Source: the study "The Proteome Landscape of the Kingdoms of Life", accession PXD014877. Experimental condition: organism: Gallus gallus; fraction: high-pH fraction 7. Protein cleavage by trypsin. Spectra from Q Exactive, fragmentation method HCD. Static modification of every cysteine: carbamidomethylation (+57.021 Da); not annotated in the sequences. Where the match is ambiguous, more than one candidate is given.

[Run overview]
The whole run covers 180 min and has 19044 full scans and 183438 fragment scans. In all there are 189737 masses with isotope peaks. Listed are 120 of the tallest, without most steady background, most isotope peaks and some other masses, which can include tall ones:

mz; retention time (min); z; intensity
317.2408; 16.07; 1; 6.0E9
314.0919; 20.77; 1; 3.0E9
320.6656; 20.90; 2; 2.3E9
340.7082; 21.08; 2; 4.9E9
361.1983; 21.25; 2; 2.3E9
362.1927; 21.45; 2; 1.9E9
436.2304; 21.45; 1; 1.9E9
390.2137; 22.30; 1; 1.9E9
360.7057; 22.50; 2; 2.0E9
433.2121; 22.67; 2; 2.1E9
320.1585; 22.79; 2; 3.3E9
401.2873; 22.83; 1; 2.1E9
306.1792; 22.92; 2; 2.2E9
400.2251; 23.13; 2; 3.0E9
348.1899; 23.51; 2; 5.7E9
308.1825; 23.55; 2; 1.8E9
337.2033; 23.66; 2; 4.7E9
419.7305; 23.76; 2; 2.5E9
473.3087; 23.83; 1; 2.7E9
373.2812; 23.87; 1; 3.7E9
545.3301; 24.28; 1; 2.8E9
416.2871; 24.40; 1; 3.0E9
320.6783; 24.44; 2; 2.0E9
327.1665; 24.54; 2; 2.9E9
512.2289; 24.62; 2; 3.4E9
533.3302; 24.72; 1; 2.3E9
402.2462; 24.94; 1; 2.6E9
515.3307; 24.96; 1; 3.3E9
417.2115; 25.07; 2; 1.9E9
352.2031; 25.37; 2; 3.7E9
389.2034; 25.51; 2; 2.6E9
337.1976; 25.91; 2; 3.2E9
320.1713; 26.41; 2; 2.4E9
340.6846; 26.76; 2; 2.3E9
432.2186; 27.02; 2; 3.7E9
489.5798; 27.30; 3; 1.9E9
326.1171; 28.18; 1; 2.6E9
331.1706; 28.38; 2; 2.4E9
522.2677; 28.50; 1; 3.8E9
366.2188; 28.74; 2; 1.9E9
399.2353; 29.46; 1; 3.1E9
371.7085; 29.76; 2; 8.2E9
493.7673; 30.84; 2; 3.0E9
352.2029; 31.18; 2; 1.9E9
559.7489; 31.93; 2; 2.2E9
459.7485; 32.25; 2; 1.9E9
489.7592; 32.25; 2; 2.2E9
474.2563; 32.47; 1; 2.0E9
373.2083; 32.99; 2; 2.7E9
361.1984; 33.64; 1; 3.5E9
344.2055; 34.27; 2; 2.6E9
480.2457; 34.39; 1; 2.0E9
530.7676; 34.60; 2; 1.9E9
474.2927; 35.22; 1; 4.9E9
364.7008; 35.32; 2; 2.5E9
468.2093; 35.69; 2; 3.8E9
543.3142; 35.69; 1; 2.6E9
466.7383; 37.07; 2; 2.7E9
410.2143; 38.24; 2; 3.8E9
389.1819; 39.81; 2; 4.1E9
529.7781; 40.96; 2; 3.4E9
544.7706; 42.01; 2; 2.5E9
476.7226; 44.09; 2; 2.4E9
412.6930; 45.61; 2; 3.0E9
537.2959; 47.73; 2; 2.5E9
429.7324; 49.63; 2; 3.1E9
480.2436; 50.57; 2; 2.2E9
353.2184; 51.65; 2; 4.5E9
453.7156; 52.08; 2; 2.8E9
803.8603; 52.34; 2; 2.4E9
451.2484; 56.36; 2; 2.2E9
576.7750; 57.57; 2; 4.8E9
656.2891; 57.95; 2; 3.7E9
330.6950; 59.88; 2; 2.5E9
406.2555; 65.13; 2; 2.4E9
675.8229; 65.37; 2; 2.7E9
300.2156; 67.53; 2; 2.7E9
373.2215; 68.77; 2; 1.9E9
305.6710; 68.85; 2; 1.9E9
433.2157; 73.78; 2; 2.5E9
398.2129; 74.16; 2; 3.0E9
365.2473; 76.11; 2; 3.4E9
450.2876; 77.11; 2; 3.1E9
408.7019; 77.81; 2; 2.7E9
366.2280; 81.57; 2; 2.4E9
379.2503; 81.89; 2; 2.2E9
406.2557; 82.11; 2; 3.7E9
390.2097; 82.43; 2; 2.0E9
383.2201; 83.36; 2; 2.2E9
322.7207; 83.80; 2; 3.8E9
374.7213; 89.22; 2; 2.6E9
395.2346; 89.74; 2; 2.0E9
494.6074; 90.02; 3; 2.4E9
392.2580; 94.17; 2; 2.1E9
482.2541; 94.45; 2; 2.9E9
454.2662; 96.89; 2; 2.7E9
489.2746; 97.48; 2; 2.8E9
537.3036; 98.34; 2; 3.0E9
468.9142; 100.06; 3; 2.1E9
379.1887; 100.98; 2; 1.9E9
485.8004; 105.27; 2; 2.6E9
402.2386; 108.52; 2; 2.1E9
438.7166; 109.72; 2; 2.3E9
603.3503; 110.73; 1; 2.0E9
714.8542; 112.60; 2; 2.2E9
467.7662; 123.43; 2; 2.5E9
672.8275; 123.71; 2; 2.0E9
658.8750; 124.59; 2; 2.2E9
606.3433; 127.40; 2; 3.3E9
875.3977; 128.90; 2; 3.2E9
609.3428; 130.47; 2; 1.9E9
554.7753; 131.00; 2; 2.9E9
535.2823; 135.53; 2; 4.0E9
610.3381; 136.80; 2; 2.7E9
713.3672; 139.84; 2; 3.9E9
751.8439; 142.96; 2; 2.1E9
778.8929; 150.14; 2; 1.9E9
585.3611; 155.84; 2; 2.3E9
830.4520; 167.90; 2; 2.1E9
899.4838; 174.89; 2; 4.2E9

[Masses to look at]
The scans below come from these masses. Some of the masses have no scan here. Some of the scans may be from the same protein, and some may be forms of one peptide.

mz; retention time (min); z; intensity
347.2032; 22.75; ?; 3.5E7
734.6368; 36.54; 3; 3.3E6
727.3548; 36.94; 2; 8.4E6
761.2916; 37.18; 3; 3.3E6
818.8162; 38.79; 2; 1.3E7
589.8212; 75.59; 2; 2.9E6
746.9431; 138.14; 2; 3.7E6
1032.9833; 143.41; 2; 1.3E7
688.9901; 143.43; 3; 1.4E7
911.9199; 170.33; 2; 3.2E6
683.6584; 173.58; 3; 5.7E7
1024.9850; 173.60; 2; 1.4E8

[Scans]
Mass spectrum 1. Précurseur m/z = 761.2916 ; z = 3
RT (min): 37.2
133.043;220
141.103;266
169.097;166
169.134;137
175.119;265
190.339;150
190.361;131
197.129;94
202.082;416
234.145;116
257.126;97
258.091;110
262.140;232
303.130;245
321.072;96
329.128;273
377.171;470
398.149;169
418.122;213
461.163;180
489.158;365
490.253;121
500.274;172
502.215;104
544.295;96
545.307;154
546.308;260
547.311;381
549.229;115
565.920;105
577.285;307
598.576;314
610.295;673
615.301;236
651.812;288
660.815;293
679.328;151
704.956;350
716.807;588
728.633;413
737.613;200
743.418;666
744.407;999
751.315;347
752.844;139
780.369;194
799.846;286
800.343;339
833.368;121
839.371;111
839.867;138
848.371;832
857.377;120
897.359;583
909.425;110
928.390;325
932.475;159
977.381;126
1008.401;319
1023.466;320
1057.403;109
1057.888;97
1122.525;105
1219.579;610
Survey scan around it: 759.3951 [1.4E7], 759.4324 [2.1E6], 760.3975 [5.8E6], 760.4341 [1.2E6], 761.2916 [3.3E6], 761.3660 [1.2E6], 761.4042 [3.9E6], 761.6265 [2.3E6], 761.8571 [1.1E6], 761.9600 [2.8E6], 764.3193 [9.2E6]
Call: APCCPPS(+79.97)PQQSGDRDGDSDR
Match probability: 90%
Source protein: DNA ligase 1 (LIG1, A0A8V0XK84)
Fragment annotation: 848.371 [y(16)-H3PO4++]; 716.807 [y(13)++]; 897.359 [y(16)++]; 728.633 [prec-H3PO4+++]; 489.158 [b(4)+]; 751.315 [y(14)-H3PO4++]; 800.343 [y(15)-H3PO4++ isotope]; 928.390 [y(17)-H3PO4++]; 1008.401 [y(18)-H3PO4++]; 799.846 [y(15)-H3PO4++]; 329.128 [b(3)+]; 141.103 [a(2)+]; 175.119 [y(1)+]; 133.043 [immonium C(cam)]; 418.122 [internal PCC]; 737.613 [y(19)+++]; 461.163 [a(4)+]; 169.097 [b(2)+]; 977.381 [y(17)++]; 549.229 [y(5)+]; 1057.403 [y(18)++]

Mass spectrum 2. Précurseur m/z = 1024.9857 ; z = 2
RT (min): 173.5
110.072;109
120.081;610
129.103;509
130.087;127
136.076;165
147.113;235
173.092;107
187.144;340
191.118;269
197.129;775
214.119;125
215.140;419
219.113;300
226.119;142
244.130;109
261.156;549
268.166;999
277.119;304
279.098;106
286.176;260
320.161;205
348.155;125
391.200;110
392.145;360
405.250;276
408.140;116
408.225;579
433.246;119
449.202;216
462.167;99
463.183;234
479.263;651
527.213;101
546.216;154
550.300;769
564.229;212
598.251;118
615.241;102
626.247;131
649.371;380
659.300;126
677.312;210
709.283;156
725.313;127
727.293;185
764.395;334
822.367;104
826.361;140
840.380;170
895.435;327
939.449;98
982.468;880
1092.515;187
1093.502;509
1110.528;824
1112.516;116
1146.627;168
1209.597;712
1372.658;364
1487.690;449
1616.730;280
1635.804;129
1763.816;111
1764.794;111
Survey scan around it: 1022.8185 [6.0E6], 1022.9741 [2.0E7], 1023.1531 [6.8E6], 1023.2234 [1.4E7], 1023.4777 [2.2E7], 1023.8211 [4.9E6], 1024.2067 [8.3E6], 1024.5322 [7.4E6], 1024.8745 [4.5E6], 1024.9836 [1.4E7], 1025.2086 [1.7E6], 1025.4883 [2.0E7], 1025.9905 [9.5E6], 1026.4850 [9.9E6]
Call: ITAFEDYVQSMDVAAFNK
Match probability: 99%
Source protein: Elongation factor 1-beta (EEF1B2, A0A8V0ZZR6) (or a close relative)
Fragment annotation: 268.166 [b(3)-H2O+]; 982.468 [y(9)+]; 1110.528 [y(10)+]; 197.129 [b(2)-H2O+]; 550.300 [y(5)+]; 1209.597 [y(11)+]; 479.263 [y(4)+]; 120.081 [immonium F]; 408.225 [y(3)+]; 261.156 [y(2)+]; 129.103 [y(1)-H2O+]; 1093.502 [y(10)-NH3+]; 1487.690 [y(13)+]; 215.140 [b(2)+]; 649.371 [y(6)+]; 1372.658 [y(12)+]; 392.145 [internal FED]; 187.144 [a(2)+]; 764.395 [y(7)+]; 895.435 [y(8)+]; 277.119 [internal FE]; 219.113 [internal AF]; 1616.730 [y(14)+]; 405.250 [a(4)+]; 191.118 [internal AF-CO]; 286.176 [b(3)+]; 147.113 [y(1)+]; 463.183 [internal AFED]; 449.202 [internal TAFE]; 677.312 [b(6)+]; 320.161 [internal TAF]; 1092.515 [y(10)-H2O+]; 840.380 [b(7)+]; 136.076 [immonium Y]; 130.087 [y(1)-NH3+]; 659.300 [b(6)-H2O+]; 348.155 [internal AFE]; 433.246 [b(4)+]; 408.140 [internal EDY]; 391.200 [y(3)-NH3+]; 244.130 [y(2)-NH3+]; 173.092 [internal TA]; 279.098 [internal DY]; 822.367 [b(7)-H2O+]; 462.167 [internal QSMD]; 939.449 [b(8)+]

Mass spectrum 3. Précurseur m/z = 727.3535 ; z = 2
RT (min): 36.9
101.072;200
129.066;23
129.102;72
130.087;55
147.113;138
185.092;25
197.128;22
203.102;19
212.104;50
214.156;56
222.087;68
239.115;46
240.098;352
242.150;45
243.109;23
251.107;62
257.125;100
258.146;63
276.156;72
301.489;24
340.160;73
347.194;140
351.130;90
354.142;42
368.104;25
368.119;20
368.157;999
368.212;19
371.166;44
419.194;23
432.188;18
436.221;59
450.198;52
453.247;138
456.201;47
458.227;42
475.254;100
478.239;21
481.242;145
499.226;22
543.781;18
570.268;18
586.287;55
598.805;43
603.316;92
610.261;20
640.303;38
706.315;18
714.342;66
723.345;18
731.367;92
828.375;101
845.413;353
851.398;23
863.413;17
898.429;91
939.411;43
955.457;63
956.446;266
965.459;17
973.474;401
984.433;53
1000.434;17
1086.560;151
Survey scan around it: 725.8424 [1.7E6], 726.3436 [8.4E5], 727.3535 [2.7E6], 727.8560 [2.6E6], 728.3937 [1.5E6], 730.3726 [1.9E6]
Call: (-17.03)-QQQIQNQQQAEK
Match probability: 99%
Source protein: DNA ligase 1 (LIG1, A0A8V0XK84)
Fragment annotation: 368.157 [b(3)+]; 973.474 [y(8)+]; 845.413 [y(7)+]; 240.098 [b(2)+]; 956.446 [y(8)-NH3+]; 101.072 [immonium Q]; 1086.560 [y(9)+]; 481.242 [b(4)+]; 347.194 [y(3)+]; 453.247 [a(4)+]; 147.113 [y(1)+]; 475.254 [y(4)+]; 257.125 [internal QQ]; 731.367 [y(6)+]; 603.316 [y(5)+]; 351.130 [b(3)-NH3+]; 340.160 [a(3)+]; 129.102 [y(1)-H2O+]; 276.156 [y(2)+]; 222.087 [b(2)-H2O+]; 714.342 [y(6)-NH3+]; 955.457 [y(8)-H2O+]; 258.146 [y(2)-H2O+]; 214.156 [internal QI-CO]; 130.087 [y(1)-NH3+]; 586.287 [y(5)-NH3+]; 212.104 [a(2)+]; 242.150 [internal QI]; 371.166 [internal QNQ]; 598.805 [y(10)-H2O++]; 458.227 [y(4)-NH3+]; 851.398 [b(7)+]; 243.109 [internal QN]; 499.226 [internal QNQQ]; 478.239 [y(8)-H2O++]; 723.345 [b(6)+]; 706.315 [b(6)-NH3+]; 543.781 [y(9)++]

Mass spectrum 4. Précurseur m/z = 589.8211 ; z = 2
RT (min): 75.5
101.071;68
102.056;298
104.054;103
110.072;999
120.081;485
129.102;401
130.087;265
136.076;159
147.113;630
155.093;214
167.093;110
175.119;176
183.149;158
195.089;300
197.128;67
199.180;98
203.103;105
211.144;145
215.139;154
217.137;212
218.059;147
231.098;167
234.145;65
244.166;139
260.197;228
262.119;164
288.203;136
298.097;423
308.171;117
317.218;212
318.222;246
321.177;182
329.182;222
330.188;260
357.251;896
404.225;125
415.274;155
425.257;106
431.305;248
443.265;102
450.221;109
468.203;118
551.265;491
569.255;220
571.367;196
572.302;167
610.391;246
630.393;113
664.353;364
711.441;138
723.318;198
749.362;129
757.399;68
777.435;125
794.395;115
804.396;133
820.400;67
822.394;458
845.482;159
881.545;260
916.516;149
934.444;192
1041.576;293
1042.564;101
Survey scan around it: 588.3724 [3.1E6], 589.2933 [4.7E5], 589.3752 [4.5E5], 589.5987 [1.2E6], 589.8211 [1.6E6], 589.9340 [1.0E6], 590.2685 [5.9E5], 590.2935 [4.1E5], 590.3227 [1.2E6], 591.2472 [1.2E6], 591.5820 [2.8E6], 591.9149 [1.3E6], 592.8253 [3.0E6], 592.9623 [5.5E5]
Call: HCGITPGVPLK
Match probability: 99%
Source protein: DNA ligase 1 (LIG1, A0A8V0XK84)
Fragment annotation: 110.072 [immonium H]; 357.251 [y(3)+]; 147.113 [y(1)+]; 822.394 [b(8)+]; 298.097 [b(2)+]; 129.102 [y(1)-H2O+]; 1041.576 [y(10)+]; 130.087 [y(1)-NH3+]; 881.545 [y(9)+]; 610.391 [y(6)+]; 260.197 [y(2)+]; 569.255 [b(5)+]; 723.318 [b(7)+]; 711.441 [y(7)+]; 468.203 [b(4)+]; 794.395 [a(8)+]

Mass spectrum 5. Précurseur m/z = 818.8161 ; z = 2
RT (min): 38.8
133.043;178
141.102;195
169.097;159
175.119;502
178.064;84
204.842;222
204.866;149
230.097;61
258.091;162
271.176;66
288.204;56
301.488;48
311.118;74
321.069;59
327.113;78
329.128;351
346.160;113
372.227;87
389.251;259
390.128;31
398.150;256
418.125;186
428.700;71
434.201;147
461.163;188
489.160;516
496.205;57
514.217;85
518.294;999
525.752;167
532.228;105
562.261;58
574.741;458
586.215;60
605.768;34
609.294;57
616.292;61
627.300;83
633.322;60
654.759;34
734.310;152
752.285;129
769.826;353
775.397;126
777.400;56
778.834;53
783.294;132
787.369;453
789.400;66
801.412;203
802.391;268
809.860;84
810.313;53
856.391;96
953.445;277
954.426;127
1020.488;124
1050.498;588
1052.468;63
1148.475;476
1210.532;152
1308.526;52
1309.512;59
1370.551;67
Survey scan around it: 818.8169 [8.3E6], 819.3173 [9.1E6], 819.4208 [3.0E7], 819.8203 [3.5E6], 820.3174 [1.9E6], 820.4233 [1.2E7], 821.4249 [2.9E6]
Against scan 1, the neutral mass is about 645.24 Da lighter. Recurring here: scan 1's b(2)+, b(3)+, b(4)+ and y(1)+. Shifted by that mass, divided by the ion's charge: that scan's y(16)++ to 574.741 (y(10)++ here), y(17)++ to 654.759 (y(11)++ here).
Call: APCCPPS(+79.97)PQQSGDR
Match probability: 99%
Source protein: DNA ligase 1 (LIG1, A0A8V0XK84)
Fragment annotation: 1050.498 [y(10)-H3PO4+]; 489.160 [b(4)+]; 175.119 [y(1)+]; 1148.475 [y(10)+]; 574.741 [y(10)++]; 787.369 [y(7)+]; 769.826 [prec-H3PO4++]; 329.128 [b(3)+]; 953.445 [y(9)-H3PO4+]; 141.102 [a(2)+]; 461.163 [a(4)+]; 418.125 [internal PCC]; 133.043 [immonium C(cam)]; 525.752 [y(10)-H3PO4++]; 258.091 [internal PC]; 169.097 [b(2)+]; 734.310 [y(13)-H3PO4++]; 1210.532 [y(11)-H3PO4+]; 434.201 [y(4)+]; 783.294 [y(13)++]; 752.285 [b(7)-H3PO4+]; 856.391 [y(8)-H3PO4+]; 311.118 [b(3)-H2O+]; 428.700 [y(8)-H3PO4++]; 1370.551 [y(12)-H3PO4+]; 230.097 [internal PC-CO]; 586.215 [b(5)+]; 321.069 [internal CC]; 562.261 [y(5)+]; 810.313 [prec-NH3++]; 654.759 [y(11)++]; 605.768 [y(11)-H3PO4++]

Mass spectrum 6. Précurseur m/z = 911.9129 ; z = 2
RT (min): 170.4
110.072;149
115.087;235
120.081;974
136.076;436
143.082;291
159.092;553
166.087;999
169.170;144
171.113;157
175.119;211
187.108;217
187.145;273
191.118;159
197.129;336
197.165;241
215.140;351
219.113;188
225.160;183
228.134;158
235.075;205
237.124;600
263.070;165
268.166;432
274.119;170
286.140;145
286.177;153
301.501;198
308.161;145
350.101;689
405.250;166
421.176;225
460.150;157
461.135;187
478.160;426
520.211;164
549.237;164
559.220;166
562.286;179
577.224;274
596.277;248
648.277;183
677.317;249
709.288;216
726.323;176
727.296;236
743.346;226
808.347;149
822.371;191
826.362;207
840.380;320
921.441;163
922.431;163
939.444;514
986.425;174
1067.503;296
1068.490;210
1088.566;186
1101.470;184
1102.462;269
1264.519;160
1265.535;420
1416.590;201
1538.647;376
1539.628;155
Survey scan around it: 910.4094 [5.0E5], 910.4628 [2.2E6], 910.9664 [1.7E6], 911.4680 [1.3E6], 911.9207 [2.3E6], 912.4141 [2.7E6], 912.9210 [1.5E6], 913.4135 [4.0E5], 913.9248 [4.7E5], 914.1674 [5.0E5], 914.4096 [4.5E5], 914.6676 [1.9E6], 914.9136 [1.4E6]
Relative to scan 2, the neutral mass is about 226.15 Da lighter. The peaks in common include scan 2's b(2)+, b(3)+, b(6)+, b(7)+ and b(8)+.
Call: ITAFEDYVQSM(+15.99)DVAAF
Match probability: 99%
Source protein: Elongation factor 1-beta (EEF1B2, A0A8V0ZZR6) (or a close relative)
Fragment annotation: 166.087 [y(1)+]; 120.081 [immonium F]; 350.101 [internal SM(+15.99)D]; 237.124 [y(2)+]; 939.444 [b(8)+]; 136.076 [immonium Y]; 268.166 [b(3)-H2O+]; 478.160 [internal QSM(+15.99)D]; 215.140 [b(2)+]; 197.129 [b(2)-H2O+]; 840.380 [b(7)+]; 1067.503 [b(9)+]; 187.145 [a(2)+]; 677.317 [b(6)+]; 1416.590 [b(12)+]; 822.371 [b(7)-H2O+]; 219.113 [y(2)-H2O+]; 562.286 [b(5)+]; 921.441 [b(8)-H2O+]; 286.177 [b(3)+]; 286.140 [internal DVA]; 308.161 [y(3)+]

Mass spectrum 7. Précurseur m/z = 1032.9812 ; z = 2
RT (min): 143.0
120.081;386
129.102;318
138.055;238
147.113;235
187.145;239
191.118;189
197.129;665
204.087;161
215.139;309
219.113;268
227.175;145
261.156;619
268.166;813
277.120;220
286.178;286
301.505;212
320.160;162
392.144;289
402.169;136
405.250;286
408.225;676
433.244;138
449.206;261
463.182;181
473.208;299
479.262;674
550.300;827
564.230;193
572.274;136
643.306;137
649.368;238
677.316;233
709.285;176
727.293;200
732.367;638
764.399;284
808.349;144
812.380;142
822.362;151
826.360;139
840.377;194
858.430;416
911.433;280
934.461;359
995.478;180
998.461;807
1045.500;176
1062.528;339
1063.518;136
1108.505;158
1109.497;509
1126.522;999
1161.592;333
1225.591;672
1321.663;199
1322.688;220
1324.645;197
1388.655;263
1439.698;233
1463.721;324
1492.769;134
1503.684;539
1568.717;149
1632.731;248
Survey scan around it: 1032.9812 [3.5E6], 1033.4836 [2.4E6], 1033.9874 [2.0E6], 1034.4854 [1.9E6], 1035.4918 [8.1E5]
Against scan 2, this peptide measures about 15.99 Da heavier. Shared peaks include that scan's b(7)+, y(1)+, y(2)+, y(3)+, y(4)+, y(5)+, y(6)+ and y(7)+. Shifted by that mass: scan 2's y(8)+ to 911.433, y(9)+ to 998.461, y(10)+ to 1126.522, y(11)+ to 1225.591, y(12)+ to 1388.655.
Call: ITAFEDYVQSM(+15.99)DVAAFNK
Match probability: 99%
Source protein: Elongation factor 1-beta (EEF1B2, A0A8V0ZZR6) (or a close relative)
Fragment annotation: 1126.522 [y(10)+]; 550.300 [y(5)+]; 268.166 [b(3)-H2O+]; 998.461 [y(9)+]; 408.225 [y(3)+]; 479.262 [y(4)+]; 1225.591 [y(11)+]; 197.129 [b(2)-H2O+]; 261.156 [y(2)+]; 1503.684 [y(13)+]; 1109.497 [y(10)-NH3+]; 120.081 [immonium F]; 934.461 [y(9)-CH4SO+]; 1062.528 [y(10)-CH4SO+]; 1161.592 [y(11)-CH4SO+]; 129.102 [y(1)-H2O+]; 215.139 [b(2)+]; 392.144 [internal FED]; 405.250 [a(4)+]; 286.178 [b(3)+]; 764.399 [y(7)+]; 911.433 [y(8)+]; 219.113 [internal AF]; 1388.655 [y(12)+]; 449.206 [internal TAFE]; 1632.731 [y(14)+]; 187.145 [a(2)+]; 649.368 [y(6)+]; 147.113 [y(1)+]; 677.316 [b(6)+]; 277.120 [internal FE]; 840.377 [b(7)+]; 191.118 [internal AF-CO]; 463.182 [internal AFED]; 320.160 [internal TAF]; 1108.505 [y(10)-H2O+]; 822.362 [b(7)-H2O+]; 1568.717 [y(14)-CH4SO+]; 808.349 [y(14)-NH3++]; 812.380 [a(7)+]; 433.244 [b(4)+]

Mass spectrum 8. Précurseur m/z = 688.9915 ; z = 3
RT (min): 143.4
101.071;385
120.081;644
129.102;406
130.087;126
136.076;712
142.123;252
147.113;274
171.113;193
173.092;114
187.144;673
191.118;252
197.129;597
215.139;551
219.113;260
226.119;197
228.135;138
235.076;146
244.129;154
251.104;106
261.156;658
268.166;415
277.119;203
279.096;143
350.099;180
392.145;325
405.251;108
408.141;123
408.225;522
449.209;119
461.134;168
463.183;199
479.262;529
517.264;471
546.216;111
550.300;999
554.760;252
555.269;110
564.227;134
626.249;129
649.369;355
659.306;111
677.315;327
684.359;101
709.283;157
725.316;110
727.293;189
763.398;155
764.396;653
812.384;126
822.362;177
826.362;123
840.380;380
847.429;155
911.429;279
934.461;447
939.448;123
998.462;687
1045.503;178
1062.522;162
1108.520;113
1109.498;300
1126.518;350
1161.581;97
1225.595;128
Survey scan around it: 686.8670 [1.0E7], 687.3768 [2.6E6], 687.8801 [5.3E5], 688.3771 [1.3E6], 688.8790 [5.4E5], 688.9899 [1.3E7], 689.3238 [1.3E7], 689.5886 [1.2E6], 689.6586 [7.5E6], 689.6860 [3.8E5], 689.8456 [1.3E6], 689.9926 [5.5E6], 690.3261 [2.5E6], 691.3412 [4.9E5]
Same neutral mass as scan 7, in a different charge state and at about the same time. The peaks in common include scan 7's y(4)+, y(5)+, y(6)+, y(7)+, y(8)+, y(9)+, y(10)+ and y(11)+.
Call: ITAFEDYVQSM(+15.99)DVAAFNK
Match probability: 99%
Source protein: Elongation factor 1-beta (EEF1B2, A0A8V0ZZR6) (or a close relative)
Fragment annotation: 550.300 [y(5)+]; 136.076 [immonium Y]; 998.462 [y(9)+]; 187.144 [a(2)+]; 261.156 [y(2)+]; 764.396 [y(7)+]; 120.081 [immonium F]; 197.129 [b(2)-H2O+]; 215.139 [b(2)+]; 479.262 [y(4)+]; 408.225 [y(3)+]; 934.461 [y(9)-CH4SO+]; 268.166 [b(3)-H2O+]; 129.102 [y(1)-H2O+]; 101.071 [immonium Q]; 840.380 [b(7)+]; 649.369 [y(6)+]; 1126.518 [y(10)+]; 677.315 [b(6)+]; 392.145 [internal FED]; 1109.498 [y(10)-NH3+]; 911.429 [y(8)+]; 147.113 [y(1)+]; 219.113 [internal AF]; 554.760 [y(10)-H2O++]; 191.118 [internal AF-CO]; 277.119 [internal FE]; 463.183 [internal AFED]; 171.113 [internal VA]; 350.099 [internal SM(+15.99)D]; 822.362 [b(7)-H2O+]; 1062.522 [y(10)-CH4SO+]; 847.429 [y(8)-CH4SO+]; 244.129 [y(2)-NH3+]; 235.076 [internal SM(+15.99)]; 279.096 [internal DY]; 228.135 [internal VQ]; 1225.595 [y(11)+]; 812.384 [a(7)+]; 130.087 [y(1)-NH3+]; 939.448 [b(8)+]; 408.141 [internal EDY]; 173.092 [internal TA]; 1108.520 [y(10)-H2O+]; 659.306 [b(6)-H2O+]; 251.104 [internal DY-CO]

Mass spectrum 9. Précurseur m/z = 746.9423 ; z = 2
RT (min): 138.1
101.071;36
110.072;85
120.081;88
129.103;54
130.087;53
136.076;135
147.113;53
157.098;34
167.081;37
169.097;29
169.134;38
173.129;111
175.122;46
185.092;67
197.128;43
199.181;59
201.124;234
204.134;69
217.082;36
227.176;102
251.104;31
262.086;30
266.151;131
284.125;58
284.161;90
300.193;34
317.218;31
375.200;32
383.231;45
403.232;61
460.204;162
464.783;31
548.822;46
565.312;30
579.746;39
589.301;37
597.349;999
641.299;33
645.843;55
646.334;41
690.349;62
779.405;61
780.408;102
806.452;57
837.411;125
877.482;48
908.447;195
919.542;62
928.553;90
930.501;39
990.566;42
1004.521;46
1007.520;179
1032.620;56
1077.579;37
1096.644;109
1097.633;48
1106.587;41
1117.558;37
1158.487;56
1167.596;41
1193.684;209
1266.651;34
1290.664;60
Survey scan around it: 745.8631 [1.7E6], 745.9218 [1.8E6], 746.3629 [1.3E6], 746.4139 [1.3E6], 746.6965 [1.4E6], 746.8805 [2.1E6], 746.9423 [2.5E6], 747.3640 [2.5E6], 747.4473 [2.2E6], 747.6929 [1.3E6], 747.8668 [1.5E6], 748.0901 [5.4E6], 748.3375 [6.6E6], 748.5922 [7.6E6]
Call: TVVPPAPLSASGVLGK
Match probability: 99%
Source protein: DNA ligase 1 (LIG1, A0A8V0XK84)
Fragment annotation: 597.349 [y(13)++]; 201.124 [b(2)+]; 1193.684 [y(13)+]; 266.151 [internal PPA]; 173.129 [a(2)+]; 1096.644 [y(12)+]; 928.553 [y(10)+]; 204.134 [y(2)+]; 129.103 [y(1)-H2O+]; 130.087 [y(1)-NH3+]; 147.113 [y(1)+]; 548.822 [y(12)++]; 197.128 [internal VP]; 169.134 [internal VP-CO]; 1077.579 [b(12)+]; 300.193 [b(3)+]; 157.098 [internal GV]; 317.218 [y(3)+]; 464.783 [y(10)++]; 169.097 [internal PA]

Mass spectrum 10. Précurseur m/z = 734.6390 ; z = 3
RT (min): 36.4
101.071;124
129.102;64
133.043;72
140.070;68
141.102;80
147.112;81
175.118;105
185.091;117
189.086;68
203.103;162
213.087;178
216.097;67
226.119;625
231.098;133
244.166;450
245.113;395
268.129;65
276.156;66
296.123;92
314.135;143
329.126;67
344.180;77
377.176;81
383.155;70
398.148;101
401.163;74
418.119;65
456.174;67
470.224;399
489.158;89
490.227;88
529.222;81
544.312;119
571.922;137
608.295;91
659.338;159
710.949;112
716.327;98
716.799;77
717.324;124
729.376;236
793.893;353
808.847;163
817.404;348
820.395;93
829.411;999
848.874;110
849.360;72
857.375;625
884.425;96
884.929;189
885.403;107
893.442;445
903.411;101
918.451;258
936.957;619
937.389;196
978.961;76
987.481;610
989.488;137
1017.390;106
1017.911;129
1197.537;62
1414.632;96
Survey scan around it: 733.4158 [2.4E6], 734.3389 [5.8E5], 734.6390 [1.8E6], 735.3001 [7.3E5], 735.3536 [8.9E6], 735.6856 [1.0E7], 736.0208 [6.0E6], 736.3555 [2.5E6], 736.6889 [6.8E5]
Against scan 1, this peptide measures about 79.96 Da lighter. The peaks in common include scan 1's b(3)+, b(4)+, y(1)+ and y(13)++. Shifted by that mass, divided by the ion's charge: that scan's y(16)++ to 857.375, y(17)++ to 937.389.
Call: APCCPPSPQQSGDRDGDSDR
Match probability: 90%
Source protein: DNA ligase 1 (LIG1, A0A8V0XK84)
Fragment annotation: 857.375 [y(16)++]; 937.389 [y(17)++]; 808.847 [y(15)++]; 101.071 [immonium Q]; 1017.390 [y(18)++]; 175.118 [y(1)+]; 489.158 [b(4)+]; 377.176 [y(3)+]; 141.102 [a(2)+]; 716.799 [y(13)++]; 133.043 [immonium C(cam)]; 329.126 [b(3)+]
Probably co-isolated: ETTSQAERPSQATSADTAQPK, 3+, precursor 735.35. Ions: 147.112 [y(1)+]; 231.098 [b(2)+]; 244.166 [y(2)+]; 659.338 [y(6)+]; 817.404 [y(8)+]; 903.411 [b(8)+]; 918.451 [y(9)+]; 989.488 [y(10)+]

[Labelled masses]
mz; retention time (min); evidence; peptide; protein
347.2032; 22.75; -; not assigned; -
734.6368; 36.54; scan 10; APCCPPSPQQSGDRDGDSDR; LIG1
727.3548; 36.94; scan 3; (-17.03)-QQQIQNQQQAEK; LIG1
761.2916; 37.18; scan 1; APCCPPS(+79.97)PQQSGDRDGDSDR; LIG1
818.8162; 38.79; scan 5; APCCPPS(+79.97)PQQSGDR; LIG1
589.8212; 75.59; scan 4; HCGITPGVPLK; LIG1
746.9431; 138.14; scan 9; TVVPPAPLSASGVLGK; LIG1
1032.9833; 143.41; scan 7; ITAFEDYVQSM(+15.99)DVAAFNK; EEF1B2 (or a close relative)
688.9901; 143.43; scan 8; ITAFEDYVQSM(+15.99)DVAAFNK; EEF1B2 (or a close relative)
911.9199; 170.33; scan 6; ITAFEDYVQSM(+15.99)DVAAF; EEF1B2 (or a close relative)
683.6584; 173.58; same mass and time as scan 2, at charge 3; ITAFEDYVQSMDVAAFNK; EEF1B2 (or a close relative)
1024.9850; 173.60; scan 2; ITAFEDYVQSMDVAAFNK; EEF1B2 (or a close relative)

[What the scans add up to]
- Scans 1, 3, 4, 5, 9 and 10: 5 peptides of DNA ligase 1 (LIG1, A0A8V0XK84). These scans cover residues 250-269, 436-451, 575-585 and 944-955 of its 961 residues.
- Scans 2, 6, 7 and 8: 2 peptides of Elongation factor 1-beta (EEF1B2, A0A8V0ZZR6). These scans cover residues 206-223 of its 227 residues. Each could also come from a close relative.